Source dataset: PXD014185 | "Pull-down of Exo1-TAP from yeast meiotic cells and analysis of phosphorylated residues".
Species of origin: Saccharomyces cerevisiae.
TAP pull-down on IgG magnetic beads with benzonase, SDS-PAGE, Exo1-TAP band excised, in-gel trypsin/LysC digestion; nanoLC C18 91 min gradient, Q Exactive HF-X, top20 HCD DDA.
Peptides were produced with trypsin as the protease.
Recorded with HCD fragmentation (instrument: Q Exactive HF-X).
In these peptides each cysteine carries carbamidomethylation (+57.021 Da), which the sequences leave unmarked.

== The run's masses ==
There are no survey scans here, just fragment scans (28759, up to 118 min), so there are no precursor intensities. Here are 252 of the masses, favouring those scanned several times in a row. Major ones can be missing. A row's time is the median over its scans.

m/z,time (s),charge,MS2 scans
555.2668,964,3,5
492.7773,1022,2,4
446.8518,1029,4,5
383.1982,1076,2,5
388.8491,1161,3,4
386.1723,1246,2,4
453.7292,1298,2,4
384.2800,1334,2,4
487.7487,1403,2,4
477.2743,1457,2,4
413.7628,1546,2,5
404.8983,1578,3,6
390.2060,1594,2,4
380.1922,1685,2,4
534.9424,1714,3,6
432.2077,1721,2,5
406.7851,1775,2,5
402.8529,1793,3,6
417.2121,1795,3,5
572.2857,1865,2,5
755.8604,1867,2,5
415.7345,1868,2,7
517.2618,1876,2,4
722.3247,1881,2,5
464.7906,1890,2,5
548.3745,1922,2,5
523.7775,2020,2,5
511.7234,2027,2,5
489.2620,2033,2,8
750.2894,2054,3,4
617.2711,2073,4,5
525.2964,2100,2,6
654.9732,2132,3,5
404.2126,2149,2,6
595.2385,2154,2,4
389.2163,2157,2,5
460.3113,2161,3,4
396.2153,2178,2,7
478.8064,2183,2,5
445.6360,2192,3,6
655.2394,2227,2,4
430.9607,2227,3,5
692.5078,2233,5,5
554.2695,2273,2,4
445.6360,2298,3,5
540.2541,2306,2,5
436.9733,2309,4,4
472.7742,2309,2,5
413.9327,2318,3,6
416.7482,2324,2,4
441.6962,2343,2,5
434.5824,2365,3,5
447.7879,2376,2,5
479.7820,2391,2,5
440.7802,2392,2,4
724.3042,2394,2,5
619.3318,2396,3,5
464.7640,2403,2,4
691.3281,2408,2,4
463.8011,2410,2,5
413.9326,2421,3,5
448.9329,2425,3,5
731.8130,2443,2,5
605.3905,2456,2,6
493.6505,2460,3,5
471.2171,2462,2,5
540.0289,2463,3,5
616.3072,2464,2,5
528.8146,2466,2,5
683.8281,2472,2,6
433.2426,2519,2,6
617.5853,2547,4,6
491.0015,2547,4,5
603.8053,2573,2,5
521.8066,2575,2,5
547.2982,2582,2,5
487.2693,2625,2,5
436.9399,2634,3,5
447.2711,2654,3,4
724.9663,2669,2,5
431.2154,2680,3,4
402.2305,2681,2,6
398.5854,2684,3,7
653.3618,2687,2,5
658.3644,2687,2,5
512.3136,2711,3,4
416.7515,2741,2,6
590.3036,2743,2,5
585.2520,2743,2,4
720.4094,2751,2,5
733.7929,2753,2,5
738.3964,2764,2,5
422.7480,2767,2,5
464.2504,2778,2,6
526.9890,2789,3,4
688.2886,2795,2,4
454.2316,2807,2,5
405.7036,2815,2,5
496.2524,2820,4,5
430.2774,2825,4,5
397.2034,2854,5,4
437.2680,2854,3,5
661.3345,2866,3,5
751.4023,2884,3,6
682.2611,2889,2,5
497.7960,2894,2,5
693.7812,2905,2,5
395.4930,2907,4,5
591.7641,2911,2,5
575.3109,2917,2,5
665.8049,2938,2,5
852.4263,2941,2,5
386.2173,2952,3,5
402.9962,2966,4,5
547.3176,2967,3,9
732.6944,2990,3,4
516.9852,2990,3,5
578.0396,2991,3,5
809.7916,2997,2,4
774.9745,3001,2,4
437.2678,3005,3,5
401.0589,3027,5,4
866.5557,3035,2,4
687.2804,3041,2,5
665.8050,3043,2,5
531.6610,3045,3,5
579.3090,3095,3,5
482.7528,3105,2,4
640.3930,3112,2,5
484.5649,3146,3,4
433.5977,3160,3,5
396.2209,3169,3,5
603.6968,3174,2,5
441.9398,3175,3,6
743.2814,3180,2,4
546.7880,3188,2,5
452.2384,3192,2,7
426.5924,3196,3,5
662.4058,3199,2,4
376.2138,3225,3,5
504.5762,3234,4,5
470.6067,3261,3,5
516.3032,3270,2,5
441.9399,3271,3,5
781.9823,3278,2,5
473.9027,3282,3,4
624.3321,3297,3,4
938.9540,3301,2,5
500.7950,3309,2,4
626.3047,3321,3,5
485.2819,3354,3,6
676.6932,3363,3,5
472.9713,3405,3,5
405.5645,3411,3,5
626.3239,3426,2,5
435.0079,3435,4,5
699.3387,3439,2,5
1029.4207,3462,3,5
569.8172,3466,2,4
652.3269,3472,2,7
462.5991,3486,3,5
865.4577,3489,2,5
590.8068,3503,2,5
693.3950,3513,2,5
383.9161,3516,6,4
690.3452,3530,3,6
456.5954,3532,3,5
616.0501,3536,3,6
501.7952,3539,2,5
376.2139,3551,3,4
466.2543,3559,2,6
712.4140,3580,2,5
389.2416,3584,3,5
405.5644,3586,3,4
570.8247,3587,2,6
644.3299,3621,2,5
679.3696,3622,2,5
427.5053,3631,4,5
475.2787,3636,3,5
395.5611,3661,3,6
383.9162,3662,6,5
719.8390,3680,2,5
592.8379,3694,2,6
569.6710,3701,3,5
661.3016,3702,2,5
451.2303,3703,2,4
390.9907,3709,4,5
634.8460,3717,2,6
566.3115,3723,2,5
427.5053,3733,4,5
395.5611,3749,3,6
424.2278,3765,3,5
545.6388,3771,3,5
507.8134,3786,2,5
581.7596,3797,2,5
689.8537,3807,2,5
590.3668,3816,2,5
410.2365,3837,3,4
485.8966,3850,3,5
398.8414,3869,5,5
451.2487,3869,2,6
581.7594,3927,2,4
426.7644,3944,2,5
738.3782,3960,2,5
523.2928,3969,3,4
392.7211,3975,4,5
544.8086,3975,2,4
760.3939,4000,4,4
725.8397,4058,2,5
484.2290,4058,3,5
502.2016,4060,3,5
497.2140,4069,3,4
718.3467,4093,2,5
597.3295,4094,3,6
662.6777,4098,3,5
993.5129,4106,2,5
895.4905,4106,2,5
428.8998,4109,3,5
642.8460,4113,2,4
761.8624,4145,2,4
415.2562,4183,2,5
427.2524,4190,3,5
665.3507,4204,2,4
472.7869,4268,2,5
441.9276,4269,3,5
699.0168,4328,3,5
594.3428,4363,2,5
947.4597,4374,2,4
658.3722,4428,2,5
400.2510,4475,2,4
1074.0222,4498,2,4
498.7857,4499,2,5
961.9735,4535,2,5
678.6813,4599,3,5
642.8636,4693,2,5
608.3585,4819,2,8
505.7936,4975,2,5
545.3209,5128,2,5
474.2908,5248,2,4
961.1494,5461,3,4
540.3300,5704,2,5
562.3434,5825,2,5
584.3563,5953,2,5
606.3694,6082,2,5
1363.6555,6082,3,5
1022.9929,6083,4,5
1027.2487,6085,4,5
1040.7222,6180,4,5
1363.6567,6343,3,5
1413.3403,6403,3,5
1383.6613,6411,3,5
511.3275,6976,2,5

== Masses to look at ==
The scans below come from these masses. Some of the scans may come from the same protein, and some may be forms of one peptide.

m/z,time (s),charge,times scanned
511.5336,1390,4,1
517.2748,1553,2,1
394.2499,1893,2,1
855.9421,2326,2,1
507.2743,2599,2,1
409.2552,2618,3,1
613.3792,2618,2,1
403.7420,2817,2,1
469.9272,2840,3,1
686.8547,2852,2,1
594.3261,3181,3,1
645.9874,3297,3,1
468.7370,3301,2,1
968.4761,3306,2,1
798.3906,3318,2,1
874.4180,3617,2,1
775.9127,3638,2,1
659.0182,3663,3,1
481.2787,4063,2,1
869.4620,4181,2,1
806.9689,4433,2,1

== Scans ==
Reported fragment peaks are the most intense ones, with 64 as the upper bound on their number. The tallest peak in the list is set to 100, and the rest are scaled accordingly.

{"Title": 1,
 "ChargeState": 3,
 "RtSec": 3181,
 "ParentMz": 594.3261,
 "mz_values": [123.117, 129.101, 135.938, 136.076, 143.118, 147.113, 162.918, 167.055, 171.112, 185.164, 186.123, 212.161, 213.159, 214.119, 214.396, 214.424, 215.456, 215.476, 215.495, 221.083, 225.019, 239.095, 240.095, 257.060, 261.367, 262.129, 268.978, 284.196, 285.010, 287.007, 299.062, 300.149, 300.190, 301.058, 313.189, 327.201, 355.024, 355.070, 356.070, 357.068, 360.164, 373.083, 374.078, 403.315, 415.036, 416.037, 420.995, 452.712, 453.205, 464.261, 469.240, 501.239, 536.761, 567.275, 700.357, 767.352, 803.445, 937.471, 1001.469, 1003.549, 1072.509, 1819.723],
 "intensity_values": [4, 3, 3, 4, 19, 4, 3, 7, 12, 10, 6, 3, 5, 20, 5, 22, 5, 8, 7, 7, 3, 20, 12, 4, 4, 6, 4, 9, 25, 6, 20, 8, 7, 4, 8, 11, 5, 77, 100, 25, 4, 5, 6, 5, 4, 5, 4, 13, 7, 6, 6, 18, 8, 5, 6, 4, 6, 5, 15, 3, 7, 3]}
Matched peaks:
143.12,a2+
501.24,y9++
1001.47,y9+
452.71,y8++
171.11,b2+
284.20,b3+
536.76,y10++
1072.51,y10+
469.24,y9-CH4SO++
937.47,y9-CH4SO+
567.28,y5+
147.11,y1+
767.35,y7+
129.10,y1-H2O+
Best match: GIIVNVIAPHAETAM[Oxidation]TK
Reliability: 99%
Could also be: none
Source protein: Peroxisomal hydratase-dehydrogenase-epimerase (FOX2, Q02207)

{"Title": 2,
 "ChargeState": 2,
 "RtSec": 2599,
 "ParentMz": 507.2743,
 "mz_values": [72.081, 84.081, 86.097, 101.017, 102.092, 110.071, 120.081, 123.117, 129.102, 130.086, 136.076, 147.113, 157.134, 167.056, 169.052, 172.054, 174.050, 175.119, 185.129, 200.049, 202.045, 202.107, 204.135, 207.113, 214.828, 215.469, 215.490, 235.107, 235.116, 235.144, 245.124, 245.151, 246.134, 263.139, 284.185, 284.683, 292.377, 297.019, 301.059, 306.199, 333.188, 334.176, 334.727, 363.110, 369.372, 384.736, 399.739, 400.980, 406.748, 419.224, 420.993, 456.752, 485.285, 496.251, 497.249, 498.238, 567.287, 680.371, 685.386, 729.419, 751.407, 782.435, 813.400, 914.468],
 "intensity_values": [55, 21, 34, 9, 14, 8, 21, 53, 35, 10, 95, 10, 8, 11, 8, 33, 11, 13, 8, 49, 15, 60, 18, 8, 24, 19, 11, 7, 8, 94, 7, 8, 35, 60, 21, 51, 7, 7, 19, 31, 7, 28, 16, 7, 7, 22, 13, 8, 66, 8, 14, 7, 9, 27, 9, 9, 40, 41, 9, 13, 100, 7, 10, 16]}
Matched peaks:
751.41,y7+
136.08,Imm-Y
235.14,a2+
263.14,b2+
72.08,Imm-V
680.37,y6+
567.29,y5+
86.10,Imm-L/I
334.18,b3+
496.25,y4+
914.47,y8+
175.12,y1+
207.11,YA-CO internal
185.13,AL internal
157.13,AL-CO internal
235.11,YA internal
333.19,y3+
Best match: VYALAYASR
Reliability: 99%
Could also be: none
Source protein: Peroxisomal hydratase-dehydrogenase-epimerase (FOX2, Q02207)

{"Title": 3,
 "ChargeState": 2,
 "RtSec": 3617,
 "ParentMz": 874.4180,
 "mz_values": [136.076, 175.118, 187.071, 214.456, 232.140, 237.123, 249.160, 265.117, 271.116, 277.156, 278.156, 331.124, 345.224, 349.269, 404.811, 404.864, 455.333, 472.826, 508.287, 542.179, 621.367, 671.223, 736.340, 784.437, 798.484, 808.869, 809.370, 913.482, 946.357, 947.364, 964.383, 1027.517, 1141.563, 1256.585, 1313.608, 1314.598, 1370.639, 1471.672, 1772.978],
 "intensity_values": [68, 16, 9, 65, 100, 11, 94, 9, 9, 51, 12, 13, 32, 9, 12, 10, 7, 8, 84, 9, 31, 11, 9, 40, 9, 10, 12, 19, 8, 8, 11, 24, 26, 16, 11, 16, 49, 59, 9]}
Matched peaks:
232.14,y2+
249.16,a2+
508.29,y4+
136.08,Imm-Y
1471.67,y13+
277.16,b2+
1370.64,y12+
784.44,y6+
345.22,y3+
621.37,y5+
1141.56,y9+
1027.52,y8+
913.48,y7+
1256.59,y10+
175.12,y1+
331.12,TGGD internal
809.37,y14-NH3++
964.38,b9+
237.12,YT-CO internal
1313.61,y11+
808.87,y14-H2O++
265.12,YT internal
736.34,y13++
947.36,b9-NH3+
Best match: IYTGGDNNEYIYIGR
Reliability: 99%
Could also be: none
Source protein: Accumulation of dyads protein 2 (ADY2, P25613)

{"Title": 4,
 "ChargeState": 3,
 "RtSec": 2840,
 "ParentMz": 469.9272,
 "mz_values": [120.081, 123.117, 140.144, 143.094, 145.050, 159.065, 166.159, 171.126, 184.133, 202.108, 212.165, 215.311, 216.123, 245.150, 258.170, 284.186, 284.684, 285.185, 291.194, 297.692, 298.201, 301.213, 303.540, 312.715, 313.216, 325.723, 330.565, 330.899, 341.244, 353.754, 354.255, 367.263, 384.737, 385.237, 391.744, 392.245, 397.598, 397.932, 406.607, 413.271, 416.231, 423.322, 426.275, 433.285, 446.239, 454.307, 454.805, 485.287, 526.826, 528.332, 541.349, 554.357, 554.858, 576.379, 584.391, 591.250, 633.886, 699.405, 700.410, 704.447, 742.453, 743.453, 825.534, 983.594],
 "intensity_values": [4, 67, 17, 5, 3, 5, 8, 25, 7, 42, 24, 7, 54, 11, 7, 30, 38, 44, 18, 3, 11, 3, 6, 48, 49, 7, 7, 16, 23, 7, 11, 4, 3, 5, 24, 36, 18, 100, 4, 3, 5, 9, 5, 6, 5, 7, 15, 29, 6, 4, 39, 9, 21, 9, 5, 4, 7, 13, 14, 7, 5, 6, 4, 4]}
Matched peaks:
704.45,y6+
591.25,b5+
Best match: M[Oxidation]TENVLPPHILK
Reliability: 60%
Could also be: none of these (confidence 40%)
Source protein: Peroxisomal hydratase-dehydrogenase-epimerase (FOX2, Q02207), if the peptide is right

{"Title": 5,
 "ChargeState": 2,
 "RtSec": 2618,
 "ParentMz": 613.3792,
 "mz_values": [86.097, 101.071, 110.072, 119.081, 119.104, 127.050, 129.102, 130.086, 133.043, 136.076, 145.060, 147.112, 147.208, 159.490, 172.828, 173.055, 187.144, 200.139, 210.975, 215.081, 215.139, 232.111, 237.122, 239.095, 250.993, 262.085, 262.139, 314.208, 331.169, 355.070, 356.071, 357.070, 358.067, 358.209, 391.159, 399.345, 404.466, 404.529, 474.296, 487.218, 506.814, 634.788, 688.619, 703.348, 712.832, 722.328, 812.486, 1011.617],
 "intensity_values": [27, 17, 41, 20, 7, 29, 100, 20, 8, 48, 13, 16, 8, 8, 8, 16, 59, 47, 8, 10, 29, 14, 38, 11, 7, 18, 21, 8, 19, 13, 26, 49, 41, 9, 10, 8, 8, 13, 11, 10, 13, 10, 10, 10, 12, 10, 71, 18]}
Matched peaks:
129.10,y1-H2O+
812.49,y7+
187.14,a2+
215.14,b2+
86.10,Imm-L/I
262.14,y2+
130.09,y1-NH3+
1011.62,y9+
101.07,Imm-Q
147.11,y1+
474.30,y4+
Best match: TLAKPLQVLDK
Reliability: 99%
Could also be: none
Source protein: Peroxisomal hydratase-dehydrogenase-epimerase (FOX2, Q02207)

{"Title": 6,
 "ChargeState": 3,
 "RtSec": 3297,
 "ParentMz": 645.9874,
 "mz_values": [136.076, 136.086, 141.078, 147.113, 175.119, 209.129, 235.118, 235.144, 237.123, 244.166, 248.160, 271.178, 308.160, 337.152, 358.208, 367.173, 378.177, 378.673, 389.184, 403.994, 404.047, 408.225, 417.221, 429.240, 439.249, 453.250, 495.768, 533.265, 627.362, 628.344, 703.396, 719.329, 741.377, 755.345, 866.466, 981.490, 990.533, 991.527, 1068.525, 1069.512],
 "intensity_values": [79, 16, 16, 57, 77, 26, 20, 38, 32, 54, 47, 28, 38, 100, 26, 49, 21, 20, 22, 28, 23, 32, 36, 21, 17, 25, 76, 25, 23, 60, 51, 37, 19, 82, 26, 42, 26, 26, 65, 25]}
Matched peaks:
755.35,b6+
136.08,Imm-Y
1068.53,y9+
147.11,y1+
703.40,y6+
367.17,b3+
248.16,y2+
981.49,y8+
866.47,y7+
389.18,PYQ internal
378.18,b6++
Best match: TQHPYQLSDYNDLITK
Reliability: 99%
Could also be: none
Source protein: Peroxisomal hydratase-dehydrogenase-epimerase (FOX2, Q02207)

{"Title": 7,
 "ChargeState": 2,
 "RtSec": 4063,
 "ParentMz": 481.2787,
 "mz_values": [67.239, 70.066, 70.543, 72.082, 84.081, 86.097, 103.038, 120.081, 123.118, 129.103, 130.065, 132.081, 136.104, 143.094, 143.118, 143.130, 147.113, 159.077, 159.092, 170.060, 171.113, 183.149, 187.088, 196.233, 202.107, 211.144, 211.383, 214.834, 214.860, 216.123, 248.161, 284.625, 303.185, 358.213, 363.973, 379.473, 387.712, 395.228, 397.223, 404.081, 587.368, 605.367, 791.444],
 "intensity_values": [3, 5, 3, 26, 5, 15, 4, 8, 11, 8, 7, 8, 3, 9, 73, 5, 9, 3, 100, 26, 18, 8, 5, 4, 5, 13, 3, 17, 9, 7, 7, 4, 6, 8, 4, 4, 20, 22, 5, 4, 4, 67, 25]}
Matched peaks:
159.09,Imm-W
143.12,a2+
605.37,y5+
72.08,Imm-V
791.44,y6+
395.23,y3+
387.71,y6-NH3++
171.11,b2+
86.10,Imm-L/I
211.14,PI internal
147.11,y1+
129.10,y1-H2O+
358.21,PIF internal
120.08,Imm-F
183.15,PI-CO internal
248.16,y2+
303.19,y5++
397.22,WPI internal
70.07,Imm-P
84.08,Imm-K-NH3
Best match: AVWPIFTK
Reliability: 95%
Could also be: none
Source protein: Peroxisomal hydratase-dehydrogenase-epimerase (FOX2, Q02207)

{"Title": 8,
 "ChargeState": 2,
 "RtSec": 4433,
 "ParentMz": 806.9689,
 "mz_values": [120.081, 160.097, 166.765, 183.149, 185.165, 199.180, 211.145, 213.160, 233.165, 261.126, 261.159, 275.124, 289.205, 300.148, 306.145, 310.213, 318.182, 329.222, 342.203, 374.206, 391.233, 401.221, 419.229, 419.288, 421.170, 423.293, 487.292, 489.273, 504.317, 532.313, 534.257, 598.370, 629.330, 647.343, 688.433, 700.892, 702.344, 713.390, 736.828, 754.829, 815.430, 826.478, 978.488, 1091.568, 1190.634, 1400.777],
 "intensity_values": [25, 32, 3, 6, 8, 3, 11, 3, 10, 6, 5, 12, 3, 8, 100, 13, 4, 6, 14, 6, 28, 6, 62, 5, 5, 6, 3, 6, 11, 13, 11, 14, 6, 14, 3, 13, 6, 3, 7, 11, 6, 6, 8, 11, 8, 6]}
Matched peaks:
310.21,b3+
700.89,y12++
1091.57,y9+
185.17,a2+
978.49,y8+
1190.63,y10+
423.29,b4+
1400.78,y12+
702.34,y6+
815.43,y7+
213.16,b2+
Best match: IVPLVLYLTHESTK
Reliability: 99%
Could also be: none
Source protein: Peroxisomal hydratase-dehydrogenase-epimerase (FOX2, Q02207)

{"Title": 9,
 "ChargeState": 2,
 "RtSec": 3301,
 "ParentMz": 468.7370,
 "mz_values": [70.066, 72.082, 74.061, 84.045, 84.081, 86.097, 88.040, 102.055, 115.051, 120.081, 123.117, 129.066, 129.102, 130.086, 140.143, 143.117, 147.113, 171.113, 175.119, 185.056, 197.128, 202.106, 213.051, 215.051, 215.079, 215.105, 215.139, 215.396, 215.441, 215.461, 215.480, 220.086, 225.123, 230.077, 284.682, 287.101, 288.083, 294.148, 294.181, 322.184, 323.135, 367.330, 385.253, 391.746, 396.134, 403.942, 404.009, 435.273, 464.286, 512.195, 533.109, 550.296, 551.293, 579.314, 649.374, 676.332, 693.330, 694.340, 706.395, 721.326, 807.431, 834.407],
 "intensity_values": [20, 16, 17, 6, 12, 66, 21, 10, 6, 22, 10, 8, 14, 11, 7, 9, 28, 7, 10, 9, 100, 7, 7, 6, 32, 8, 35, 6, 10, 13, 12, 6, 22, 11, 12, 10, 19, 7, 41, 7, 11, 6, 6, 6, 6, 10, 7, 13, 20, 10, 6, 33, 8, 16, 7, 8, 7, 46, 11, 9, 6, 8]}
Matched peaks:
86.10,Imm-L/I
694.34,y6+
294.18,y2+
215.14,a2+
147.11,y1+
225.12,b2-H2O+
120.08,Imm-F
88.04,Imm-D
464.29,y4+
288.08,DDG internal
579.31,y5+
129.10,y1-H2O+
84.08,Imm-K-NH3
130.09,y1-NH3+
512.20,b5-H2O+
102.06,a1+
676.33,y6-H2O+
84.05,Imm-E-H2O
807.43,y7+
Best match: ELDDGLFK
Reliability: 99%
Could also be: none
Source protein: Peroxisomal hydratase-dehydrogenase-epimerase (FOX2, Q02207)

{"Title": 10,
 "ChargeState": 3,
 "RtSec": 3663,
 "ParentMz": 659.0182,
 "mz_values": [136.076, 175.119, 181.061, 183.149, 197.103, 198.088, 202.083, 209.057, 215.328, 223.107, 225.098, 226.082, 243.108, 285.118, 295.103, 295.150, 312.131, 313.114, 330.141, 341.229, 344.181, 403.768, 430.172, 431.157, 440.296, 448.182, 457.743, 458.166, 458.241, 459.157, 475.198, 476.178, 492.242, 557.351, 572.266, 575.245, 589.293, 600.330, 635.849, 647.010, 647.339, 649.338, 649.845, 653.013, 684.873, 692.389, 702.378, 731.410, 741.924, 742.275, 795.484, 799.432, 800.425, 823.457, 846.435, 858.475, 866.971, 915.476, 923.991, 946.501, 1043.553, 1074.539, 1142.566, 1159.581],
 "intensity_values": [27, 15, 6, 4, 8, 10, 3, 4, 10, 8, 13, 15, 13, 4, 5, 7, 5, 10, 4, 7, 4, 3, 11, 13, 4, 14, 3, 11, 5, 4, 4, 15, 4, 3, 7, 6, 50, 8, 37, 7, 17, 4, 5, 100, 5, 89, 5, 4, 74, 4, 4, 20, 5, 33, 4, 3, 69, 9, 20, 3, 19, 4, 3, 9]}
Matched peaks:
653.01,p-H2O+++
692.39,y12++
741.92,y13++
866.97,y15++
589.29,y5+
635.85,y11++
823.46,y14++
136.08,Imm-Y
923.99,y16++
799.43,y7+
1043.55,y9+
175.12,y1+
226.08,b2-NH3+
476.18,b4-NH3+
225.10,b2-H2O+
243.11,b2+
313.11,b3-NH3+
915.48,b8-NH3+
1159.58,b10-NH3+
600.33,y10++
341.23,LAR internal
572.27,y5-NH3+
295.15,y5++
575.25,b5-NH3+
312.13,b3-H2O+
458.24,b8-NH3++
684.87,b12-H2O++
702.38,y6+
330.14,b3+
475.20,b4-H2O+
440.30,VLAR internal
492.24,y4+
457.74,b8-H2O++
946.50,y8+
202.08,NS internal
Best match: QNSYVLARPFPLPSTER
Reliability: 99%
Could also be: none
Source protein: Accumulation of dyads protein 2 (ADY2, P25613)

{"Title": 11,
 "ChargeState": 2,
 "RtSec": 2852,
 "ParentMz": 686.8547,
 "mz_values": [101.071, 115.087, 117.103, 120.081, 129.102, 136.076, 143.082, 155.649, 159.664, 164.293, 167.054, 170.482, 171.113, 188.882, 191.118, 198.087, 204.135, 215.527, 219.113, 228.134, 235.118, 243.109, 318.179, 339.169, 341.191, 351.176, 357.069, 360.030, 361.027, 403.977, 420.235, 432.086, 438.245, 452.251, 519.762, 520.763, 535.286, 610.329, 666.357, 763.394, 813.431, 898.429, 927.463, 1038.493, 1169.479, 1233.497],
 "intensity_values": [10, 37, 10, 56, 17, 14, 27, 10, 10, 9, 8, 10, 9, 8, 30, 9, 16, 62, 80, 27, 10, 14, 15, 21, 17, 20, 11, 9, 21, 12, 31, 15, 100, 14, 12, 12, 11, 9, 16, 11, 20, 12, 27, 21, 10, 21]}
Matched peaks:
438.25,y4+
219.11,b2+
120.08,Imm-F
420.24,y4-H2O+
191.12,a2+
927.46,y8+
228.13,VQ internal
1038.49,y9-NH3+
813.43,y7+
341.19,y3+
129.10,y1-H2O+
204.14,y2+
666.36,y6+
318.18,b3+
243.11,QN internal
519.76,y9-NH3++
101.07,Imm-Q
235.12,PH internal
171.11,AV internal
Best match: FAVQNFEVPHGK
Reliability: 99%
Could also be: none
Source protein: Peroxisomal hydratase-dehydrogenase-epimerase (FOX2, Q02207)

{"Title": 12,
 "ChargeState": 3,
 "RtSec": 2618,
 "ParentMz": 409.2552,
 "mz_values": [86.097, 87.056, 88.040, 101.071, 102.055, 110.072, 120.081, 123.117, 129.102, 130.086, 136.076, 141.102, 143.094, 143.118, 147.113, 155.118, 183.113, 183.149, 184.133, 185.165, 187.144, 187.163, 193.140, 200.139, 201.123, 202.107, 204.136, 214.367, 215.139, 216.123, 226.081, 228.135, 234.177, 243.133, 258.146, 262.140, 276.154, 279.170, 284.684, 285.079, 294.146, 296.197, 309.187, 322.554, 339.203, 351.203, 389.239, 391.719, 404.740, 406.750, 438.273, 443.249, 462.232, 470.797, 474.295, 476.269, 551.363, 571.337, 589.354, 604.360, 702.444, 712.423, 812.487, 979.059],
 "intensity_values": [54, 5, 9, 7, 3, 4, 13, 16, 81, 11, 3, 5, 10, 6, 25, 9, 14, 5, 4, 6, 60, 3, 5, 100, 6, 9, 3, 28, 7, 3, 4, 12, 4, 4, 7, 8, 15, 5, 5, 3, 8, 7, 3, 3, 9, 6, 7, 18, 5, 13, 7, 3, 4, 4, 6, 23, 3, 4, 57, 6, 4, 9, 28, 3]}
Same neutral mass as scan 5, in a different charge state and at about the same time. Shared peaks include that scan's b2+, y1+, y2+, y4+ and y7+.
Matched peaks:
129.10,y1-H2O+
187.14,a2+
86.10,Imm-L/I
812.49,y7+
147.11,y1+
406.75,y7++
130.09,y1-NH3+
88.04,Imm-D
339.20,PLQ internal
262.14,y2+
215.14,b2+
438.27,PLQV internal
101.07,Imm-Q
474.30,y4+
470.80,y8++
Best match: TLAKPLQVLDK
Reliability: 99%
Could also be: none
Source protein: Peroxisomal hydratase-dehydrogenase-epimerase (FOX2, Q02207)

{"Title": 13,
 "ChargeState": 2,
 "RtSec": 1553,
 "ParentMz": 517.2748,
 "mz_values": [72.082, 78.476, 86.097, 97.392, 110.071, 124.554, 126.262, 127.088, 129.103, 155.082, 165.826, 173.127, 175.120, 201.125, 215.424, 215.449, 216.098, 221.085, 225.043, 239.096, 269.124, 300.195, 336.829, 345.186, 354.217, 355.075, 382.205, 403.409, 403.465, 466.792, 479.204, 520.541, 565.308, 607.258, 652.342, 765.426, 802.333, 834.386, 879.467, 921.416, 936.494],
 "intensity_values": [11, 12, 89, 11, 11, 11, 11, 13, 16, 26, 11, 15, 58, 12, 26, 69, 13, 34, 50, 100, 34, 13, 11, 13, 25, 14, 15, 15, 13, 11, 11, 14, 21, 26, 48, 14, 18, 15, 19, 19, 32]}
Matched peaks:
86.10,Imm-L/I
175.12,y1+
652.34,y5+
269.12,b3+
936.49,y8+
155.08,b2+
354.22,a4+
565.31,y4+
879.47,y7+
382.21,b4+
765.43,y6+
127.09,a2+
Best match: PGNLSFKDR
Reliability: 99%
Could also be: none
Source protein: Peroxisomal hydratase-dehydrogenase-epimerase (FOX2, Q02207)

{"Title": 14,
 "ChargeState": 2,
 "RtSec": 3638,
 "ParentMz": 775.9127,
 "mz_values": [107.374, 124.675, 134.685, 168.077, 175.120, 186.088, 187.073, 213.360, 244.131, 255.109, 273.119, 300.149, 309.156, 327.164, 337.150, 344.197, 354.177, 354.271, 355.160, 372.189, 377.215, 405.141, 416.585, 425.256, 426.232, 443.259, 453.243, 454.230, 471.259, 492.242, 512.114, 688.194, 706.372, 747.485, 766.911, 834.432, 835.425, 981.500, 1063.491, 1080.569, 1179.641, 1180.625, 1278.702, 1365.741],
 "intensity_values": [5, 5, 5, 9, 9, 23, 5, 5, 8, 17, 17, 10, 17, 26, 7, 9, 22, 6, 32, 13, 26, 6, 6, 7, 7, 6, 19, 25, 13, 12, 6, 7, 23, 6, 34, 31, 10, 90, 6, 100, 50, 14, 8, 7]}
Matched peaks:
1080.57,y9+
981.50,y8+
1179.64,y10+
766.91,p-H2O++
355.16,b4-NH3+
834.43,y7+
377.22,y3+
454.23,b5-NH3+
186.09,b2+
706.37,y6+
354.18,b4-H2O+
453.24,b5-H2O+
273.12,b3+
255.11,b3-H2O+
372.19,b4+
471.26,b5+
492.24,y4+
168.08,b2-H2O+
175.12,y1+
1278.70,y11+
244.13,GSV internal
1365.74,y12+
443.26,a5+
Best match: QGSVVVFQTIDTTR
Reliability: 99%
Could also be: none
Source protein: Peroxisomal hydratase-dehydrogenase-epimerase (FOX2, Q02207)

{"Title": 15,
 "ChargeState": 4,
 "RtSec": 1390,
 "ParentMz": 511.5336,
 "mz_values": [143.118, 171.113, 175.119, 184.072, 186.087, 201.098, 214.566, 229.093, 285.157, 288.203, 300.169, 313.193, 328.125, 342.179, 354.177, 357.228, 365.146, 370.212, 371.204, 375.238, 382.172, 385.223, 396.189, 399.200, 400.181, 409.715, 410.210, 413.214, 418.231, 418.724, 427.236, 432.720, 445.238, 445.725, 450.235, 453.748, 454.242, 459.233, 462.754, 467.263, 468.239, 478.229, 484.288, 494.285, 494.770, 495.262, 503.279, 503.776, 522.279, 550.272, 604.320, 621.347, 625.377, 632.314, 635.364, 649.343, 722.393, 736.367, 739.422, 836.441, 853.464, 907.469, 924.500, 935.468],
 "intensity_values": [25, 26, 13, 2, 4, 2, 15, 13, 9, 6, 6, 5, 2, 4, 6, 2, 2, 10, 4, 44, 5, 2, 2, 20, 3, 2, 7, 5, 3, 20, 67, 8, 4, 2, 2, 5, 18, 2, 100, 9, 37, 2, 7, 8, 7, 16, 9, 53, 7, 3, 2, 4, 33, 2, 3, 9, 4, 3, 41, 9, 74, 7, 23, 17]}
Matched peaks:
462.75,y8++
853.46,y7+
427.24,y7++
739.42,y6+
171.11,VA internal
143.12,VA-CO internal
924.50,y8+
418.72,y7-NH3++
454.24,y8-NH3++
175.12,y1+
370.21,y6++
836.44,y7-NH3+
285.16,y7+++
907.47,y8-NH3+
453.75,y8-H2O++
186.09,b2+
722.39,y6-NH3+
418.23,y7-H2O++
357.23,y3-NH3+
Best match: NARTFLVSGVAANVHEAKR via the M+3 peak
Reliability: 60%
Could also be: none of these (confidence 40%)
Source protein: Protein SCP160 (SCP160, P06105), if the peptide is right

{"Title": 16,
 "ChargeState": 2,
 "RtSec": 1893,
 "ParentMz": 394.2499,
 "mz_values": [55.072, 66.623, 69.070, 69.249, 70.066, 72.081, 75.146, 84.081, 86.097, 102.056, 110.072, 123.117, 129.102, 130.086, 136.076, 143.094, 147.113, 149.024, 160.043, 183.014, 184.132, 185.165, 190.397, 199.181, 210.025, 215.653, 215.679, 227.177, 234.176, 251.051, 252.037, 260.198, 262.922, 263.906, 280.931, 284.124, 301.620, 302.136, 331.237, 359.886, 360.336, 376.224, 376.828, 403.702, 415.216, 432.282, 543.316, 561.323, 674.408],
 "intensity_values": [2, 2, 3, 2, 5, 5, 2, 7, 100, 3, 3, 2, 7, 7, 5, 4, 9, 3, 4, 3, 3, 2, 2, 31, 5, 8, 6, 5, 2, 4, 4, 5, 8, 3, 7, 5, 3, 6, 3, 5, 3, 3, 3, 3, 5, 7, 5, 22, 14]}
Matched peaks:
86.10,Imm-L/I
199.18,a2+
561.32,y5+
674.41,y6+
147.11,y1+
432.28,y4+
129.10,y1-H2O+
84.08,Imm-K-NH3
130.09,y1-NH3+
302.14,ETA internal
227.18,b2+
260.20,y2+
284.12,ETA-H2O internal
415.22,IETA internal
543.32,y5-H2O+
331.24,y3+
102.06,Imm-E
Best match: IIETAIK
Reliability: 99%
Could also be: none
Source protein: Peroxisomal hydratase-dehydrogenase-epimerase (FOX2, Q02207)

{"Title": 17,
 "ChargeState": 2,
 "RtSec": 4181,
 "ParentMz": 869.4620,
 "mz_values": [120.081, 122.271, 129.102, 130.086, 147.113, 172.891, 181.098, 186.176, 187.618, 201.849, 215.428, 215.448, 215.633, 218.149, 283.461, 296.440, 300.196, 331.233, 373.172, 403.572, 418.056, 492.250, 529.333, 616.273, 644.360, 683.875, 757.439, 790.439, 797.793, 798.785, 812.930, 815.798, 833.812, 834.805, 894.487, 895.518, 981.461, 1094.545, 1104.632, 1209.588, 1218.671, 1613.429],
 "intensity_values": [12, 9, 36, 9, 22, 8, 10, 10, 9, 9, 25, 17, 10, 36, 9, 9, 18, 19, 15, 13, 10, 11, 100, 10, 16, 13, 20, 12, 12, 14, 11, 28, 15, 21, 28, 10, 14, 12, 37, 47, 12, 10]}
Matched peaks:
529.33,y5+
1209.59,b11+
1104.63,y10+
129.10,y1-H2O+
218.15,y2+
894.49,y8+
147.11,y1+
757.44,y7+
331.23,y3+
644.36,y6+
373.17,b4+
981.46,b9+
1218.67,y11+
1094.55,b10+
120.08,Imm-F
812.93,y15++
616.27,b6-H2O+
130.09,y1-NH3+
Best match: LSGDFNPLHIDPTLAK
Reliability: 99%
Could also be: none
Source protein: Peroxisomal hydratase-dehydrogenase-epimerase (FOX2, Q02207)

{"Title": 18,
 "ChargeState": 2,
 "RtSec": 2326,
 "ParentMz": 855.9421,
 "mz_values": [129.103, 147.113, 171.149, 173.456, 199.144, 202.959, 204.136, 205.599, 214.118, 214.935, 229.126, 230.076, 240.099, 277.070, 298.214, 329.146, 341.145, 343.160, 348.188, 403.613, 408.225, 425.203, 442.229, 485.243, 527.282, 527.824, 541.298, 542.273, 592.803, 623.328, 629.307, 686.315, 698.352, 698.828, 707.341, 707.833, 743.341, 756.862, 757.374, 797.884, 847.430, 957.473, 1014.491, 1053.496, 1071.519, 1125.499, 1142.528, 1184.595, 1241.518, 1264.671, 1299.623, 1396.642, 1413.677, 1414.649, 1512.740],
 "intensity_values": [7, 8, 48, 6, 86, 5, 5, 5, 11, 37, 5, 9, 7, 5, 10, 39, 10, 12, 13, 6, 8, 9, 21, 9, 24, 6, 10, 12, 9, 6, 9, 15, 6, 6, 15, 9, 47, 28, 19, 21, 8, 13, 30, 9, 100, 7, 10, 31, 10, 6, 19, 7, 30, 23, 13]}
Matched peaks:
1071.52,y12+
199.14,b2+
171.15,a2+
743.34,y8+
329.15,VND internal
1184.60,y13+
1014.49,y11+
1413.68,y15+
756.86,y16++
527.28,b5+
442.23,VNDL internal
797.88,y17-NH3++
1299.62,y14+
686.32,y7+
707.34,y15++
957.47,y10+
1512.74,y16+
348.19,y3+
542.27,y5+
343.16,NDL internal
214.12,VN internal
298.21,b3+
1053.50,y12-H2O+
485.24,y4+
230.08,ND internal
592.80,y13++
629.31,y6+
147.11,y1+
847.43,p-NH3++
1396.64,y15-NH3+
129.10,y1-H2O+
698.83,y15-NH3++
623.33,b6-NH3+
Best match: VVVNDLGGTLGGSGHNSK
Reliability: 99%
Could also be: none
Source protein: Peroxisomal hydratase-dehydrogenase-epimerase (FOX2, Q02207)

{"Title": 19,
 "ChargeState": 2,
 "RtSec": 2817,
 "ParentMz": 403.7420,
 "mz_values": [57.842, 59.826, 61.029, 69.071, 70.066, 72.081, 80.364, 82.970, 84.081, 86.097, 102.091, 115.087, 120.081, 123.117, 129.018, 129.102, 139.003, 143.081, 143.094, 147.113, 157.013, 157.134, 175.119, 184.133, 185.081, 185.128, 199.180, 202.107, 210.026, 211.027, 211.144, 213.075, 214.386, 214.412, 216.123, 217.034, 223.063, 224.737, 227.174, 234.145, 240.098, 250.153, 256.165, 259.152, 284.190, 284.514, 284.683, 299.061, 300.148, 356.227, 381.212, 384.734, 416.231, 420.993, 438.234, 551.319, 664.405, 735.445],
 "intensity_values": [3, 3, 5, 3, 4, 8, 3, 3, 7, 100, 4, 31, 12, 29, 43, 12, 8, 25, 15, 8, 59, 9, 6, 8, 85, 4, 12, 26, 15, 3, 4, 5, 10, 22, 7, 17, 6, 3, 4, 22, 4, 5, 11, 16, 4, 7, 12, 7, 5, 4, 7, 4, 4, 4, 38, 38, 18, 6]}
Matched peaks:
86.10,Imm-L/I
438.23,y4+
551.32,y5+
115.09,a2+
143.08,b2+
234.15,y2+
664.41,y6+
120.08,Imm-F
129.10,y1-H2O+
256.17,b3+
147.11,y1+
84.08,Imm-K-NH3
381.21,y3+
735.45,y7+
Best match: AAILGFSK
Reliability: 99%
Could also be: none
Source protein: Peroxisomal hydratase-dehydrogenase-epimerase (FOX2, Q02207)

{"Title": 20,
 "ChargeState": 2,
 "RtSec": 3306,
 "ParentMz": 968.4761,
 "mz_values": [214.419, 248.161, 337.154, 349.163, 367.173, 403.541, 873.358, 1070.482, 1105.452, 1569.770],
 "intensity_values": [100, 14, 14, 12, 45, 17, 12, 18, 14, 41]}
Matched peaks:
367.17,b3+
1569.77,y13+
1070.48,b9+
248.16,y2+
349.16,b3-H2O+
Best match: TQHPYQLSDYNDLITK
Reliability: 60%
Could also be: none of these (confidence 40%)
Source protein: Peroxisomal hydratase-dehydrogenase-epimerase (FOX2, Q02207), if the peptide is right

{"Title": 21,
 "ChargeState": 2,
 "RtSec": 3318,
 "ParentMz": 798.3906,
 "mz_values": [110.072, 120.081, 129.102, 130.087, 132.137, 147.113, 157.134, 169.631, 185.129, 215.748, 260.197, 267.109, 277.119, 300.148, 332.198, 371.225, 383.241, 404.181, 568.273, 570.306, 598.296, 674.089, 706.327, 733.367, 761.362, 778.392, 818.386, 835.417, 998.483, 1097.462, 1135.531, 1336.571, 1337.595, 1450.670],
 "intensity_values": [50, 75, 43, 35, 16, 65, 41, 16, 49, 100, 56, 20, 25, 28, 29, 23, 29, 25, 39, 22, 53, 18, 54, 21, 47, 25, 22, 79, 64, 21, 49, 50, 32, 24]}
Matched peaks:
835.42,y7+
120.08,Imm-F
147.11,y1+
998.48,y8+
260.20,y2+
706.33,y11++
598.30,b5+
1336.57,b11+
110.07,Imm-H
185.13,b2+
1135.53,y9+
761.36,b6+
129.10,y1-H2O+
157.13,a2+
568.27,y9++
130.09,y1-NH3+
332.20,b3+
778.39,y6+
277.12,FE internal
371.23,y3-H2O+
818.39,b7+
570.31,a5+
733.37,a6+
267.11,EH internal
Best match: ALFEHYGPYEELK
Reliability: 99%
Could also be: none
Source protein: Peroxisomal hydratase-dehydrogenase-epimerase (FOX2, Q02207)

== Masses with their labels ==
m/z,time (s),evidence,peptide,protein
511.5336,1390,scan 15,NARTFLVSGVAANVHEAKR via the M+3 peak (uncertain),"SCP160, if the peptide is right"
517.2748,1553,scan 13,PGNLSFKDR,FOX2
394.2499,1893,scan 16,IIETAIK,FOX2
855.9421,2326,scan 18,VVVNDLGGTLGGSGHNSK,FOX2
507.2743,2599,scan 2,VYALAYASR,FOX2
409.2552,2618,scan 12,TLAKPLQVLDK,FOX2
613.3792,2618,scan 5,TLAKPLQVLDK,FOX2
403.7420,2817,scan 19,AAILGFSK,FOX2
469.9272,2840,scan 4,M[Oxidation]TENVLPPHILK (uncertain),"FOX2, if the peptide is right"
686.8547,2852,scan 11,FAVQNFEVPHGK,FOX2
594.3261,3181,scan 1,GIIVNVIAPHAETAM[Oxidation]TK,FOX2
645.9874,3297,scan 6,TQHPYQLSDYNDLITK,FOX2
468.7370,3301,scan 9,ELDDGLFK,FOX2
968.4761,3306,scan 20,TQHPYQLSDYNDLITK (uncertain),"FOX2, if the peptide is right"
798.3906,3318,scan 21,ALFEHYGPYEELK,FOX2
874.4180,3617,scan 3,IYTGGDNNEYIYIGR,ADY2
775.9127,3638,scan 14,QGSVVVFQTIDTTR,FOX2
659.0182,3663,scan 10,QNSYVLARPFPLPSTER,ADY2
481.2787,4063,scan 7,AVWPIFTK,FOX2
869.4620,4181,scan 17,LSGDFNPLHIDPTLAK,FOX2
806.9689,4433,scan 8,IVPLVLYLTHESTK,FOX2

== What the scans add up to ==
- Scans 1, 2, 5, 6, 7, 8, 9, 11, 12, 13, 14, 16, 17, 18, 19 and 21: 15 peptides of Peroxisomal hydratase-dehydrogenase-epimerase (FOX2, Q02207). These scans cover residues 2-10, 24-32, 36-53, 83-89, 219-232, 288-303, 438-445, 474-481, 491-507, 618-625, 709-719, 769-780, 800-815, 836-848 and 868-881 of its 900 residues. Scans 4 and 20 may belong here too.
- Scans 3 and 10: 2 peptides of Accumulation of dyads protein 2 (ADY2, P25613). These scans cover residues 45-59 and 264-280 of its 283 residues.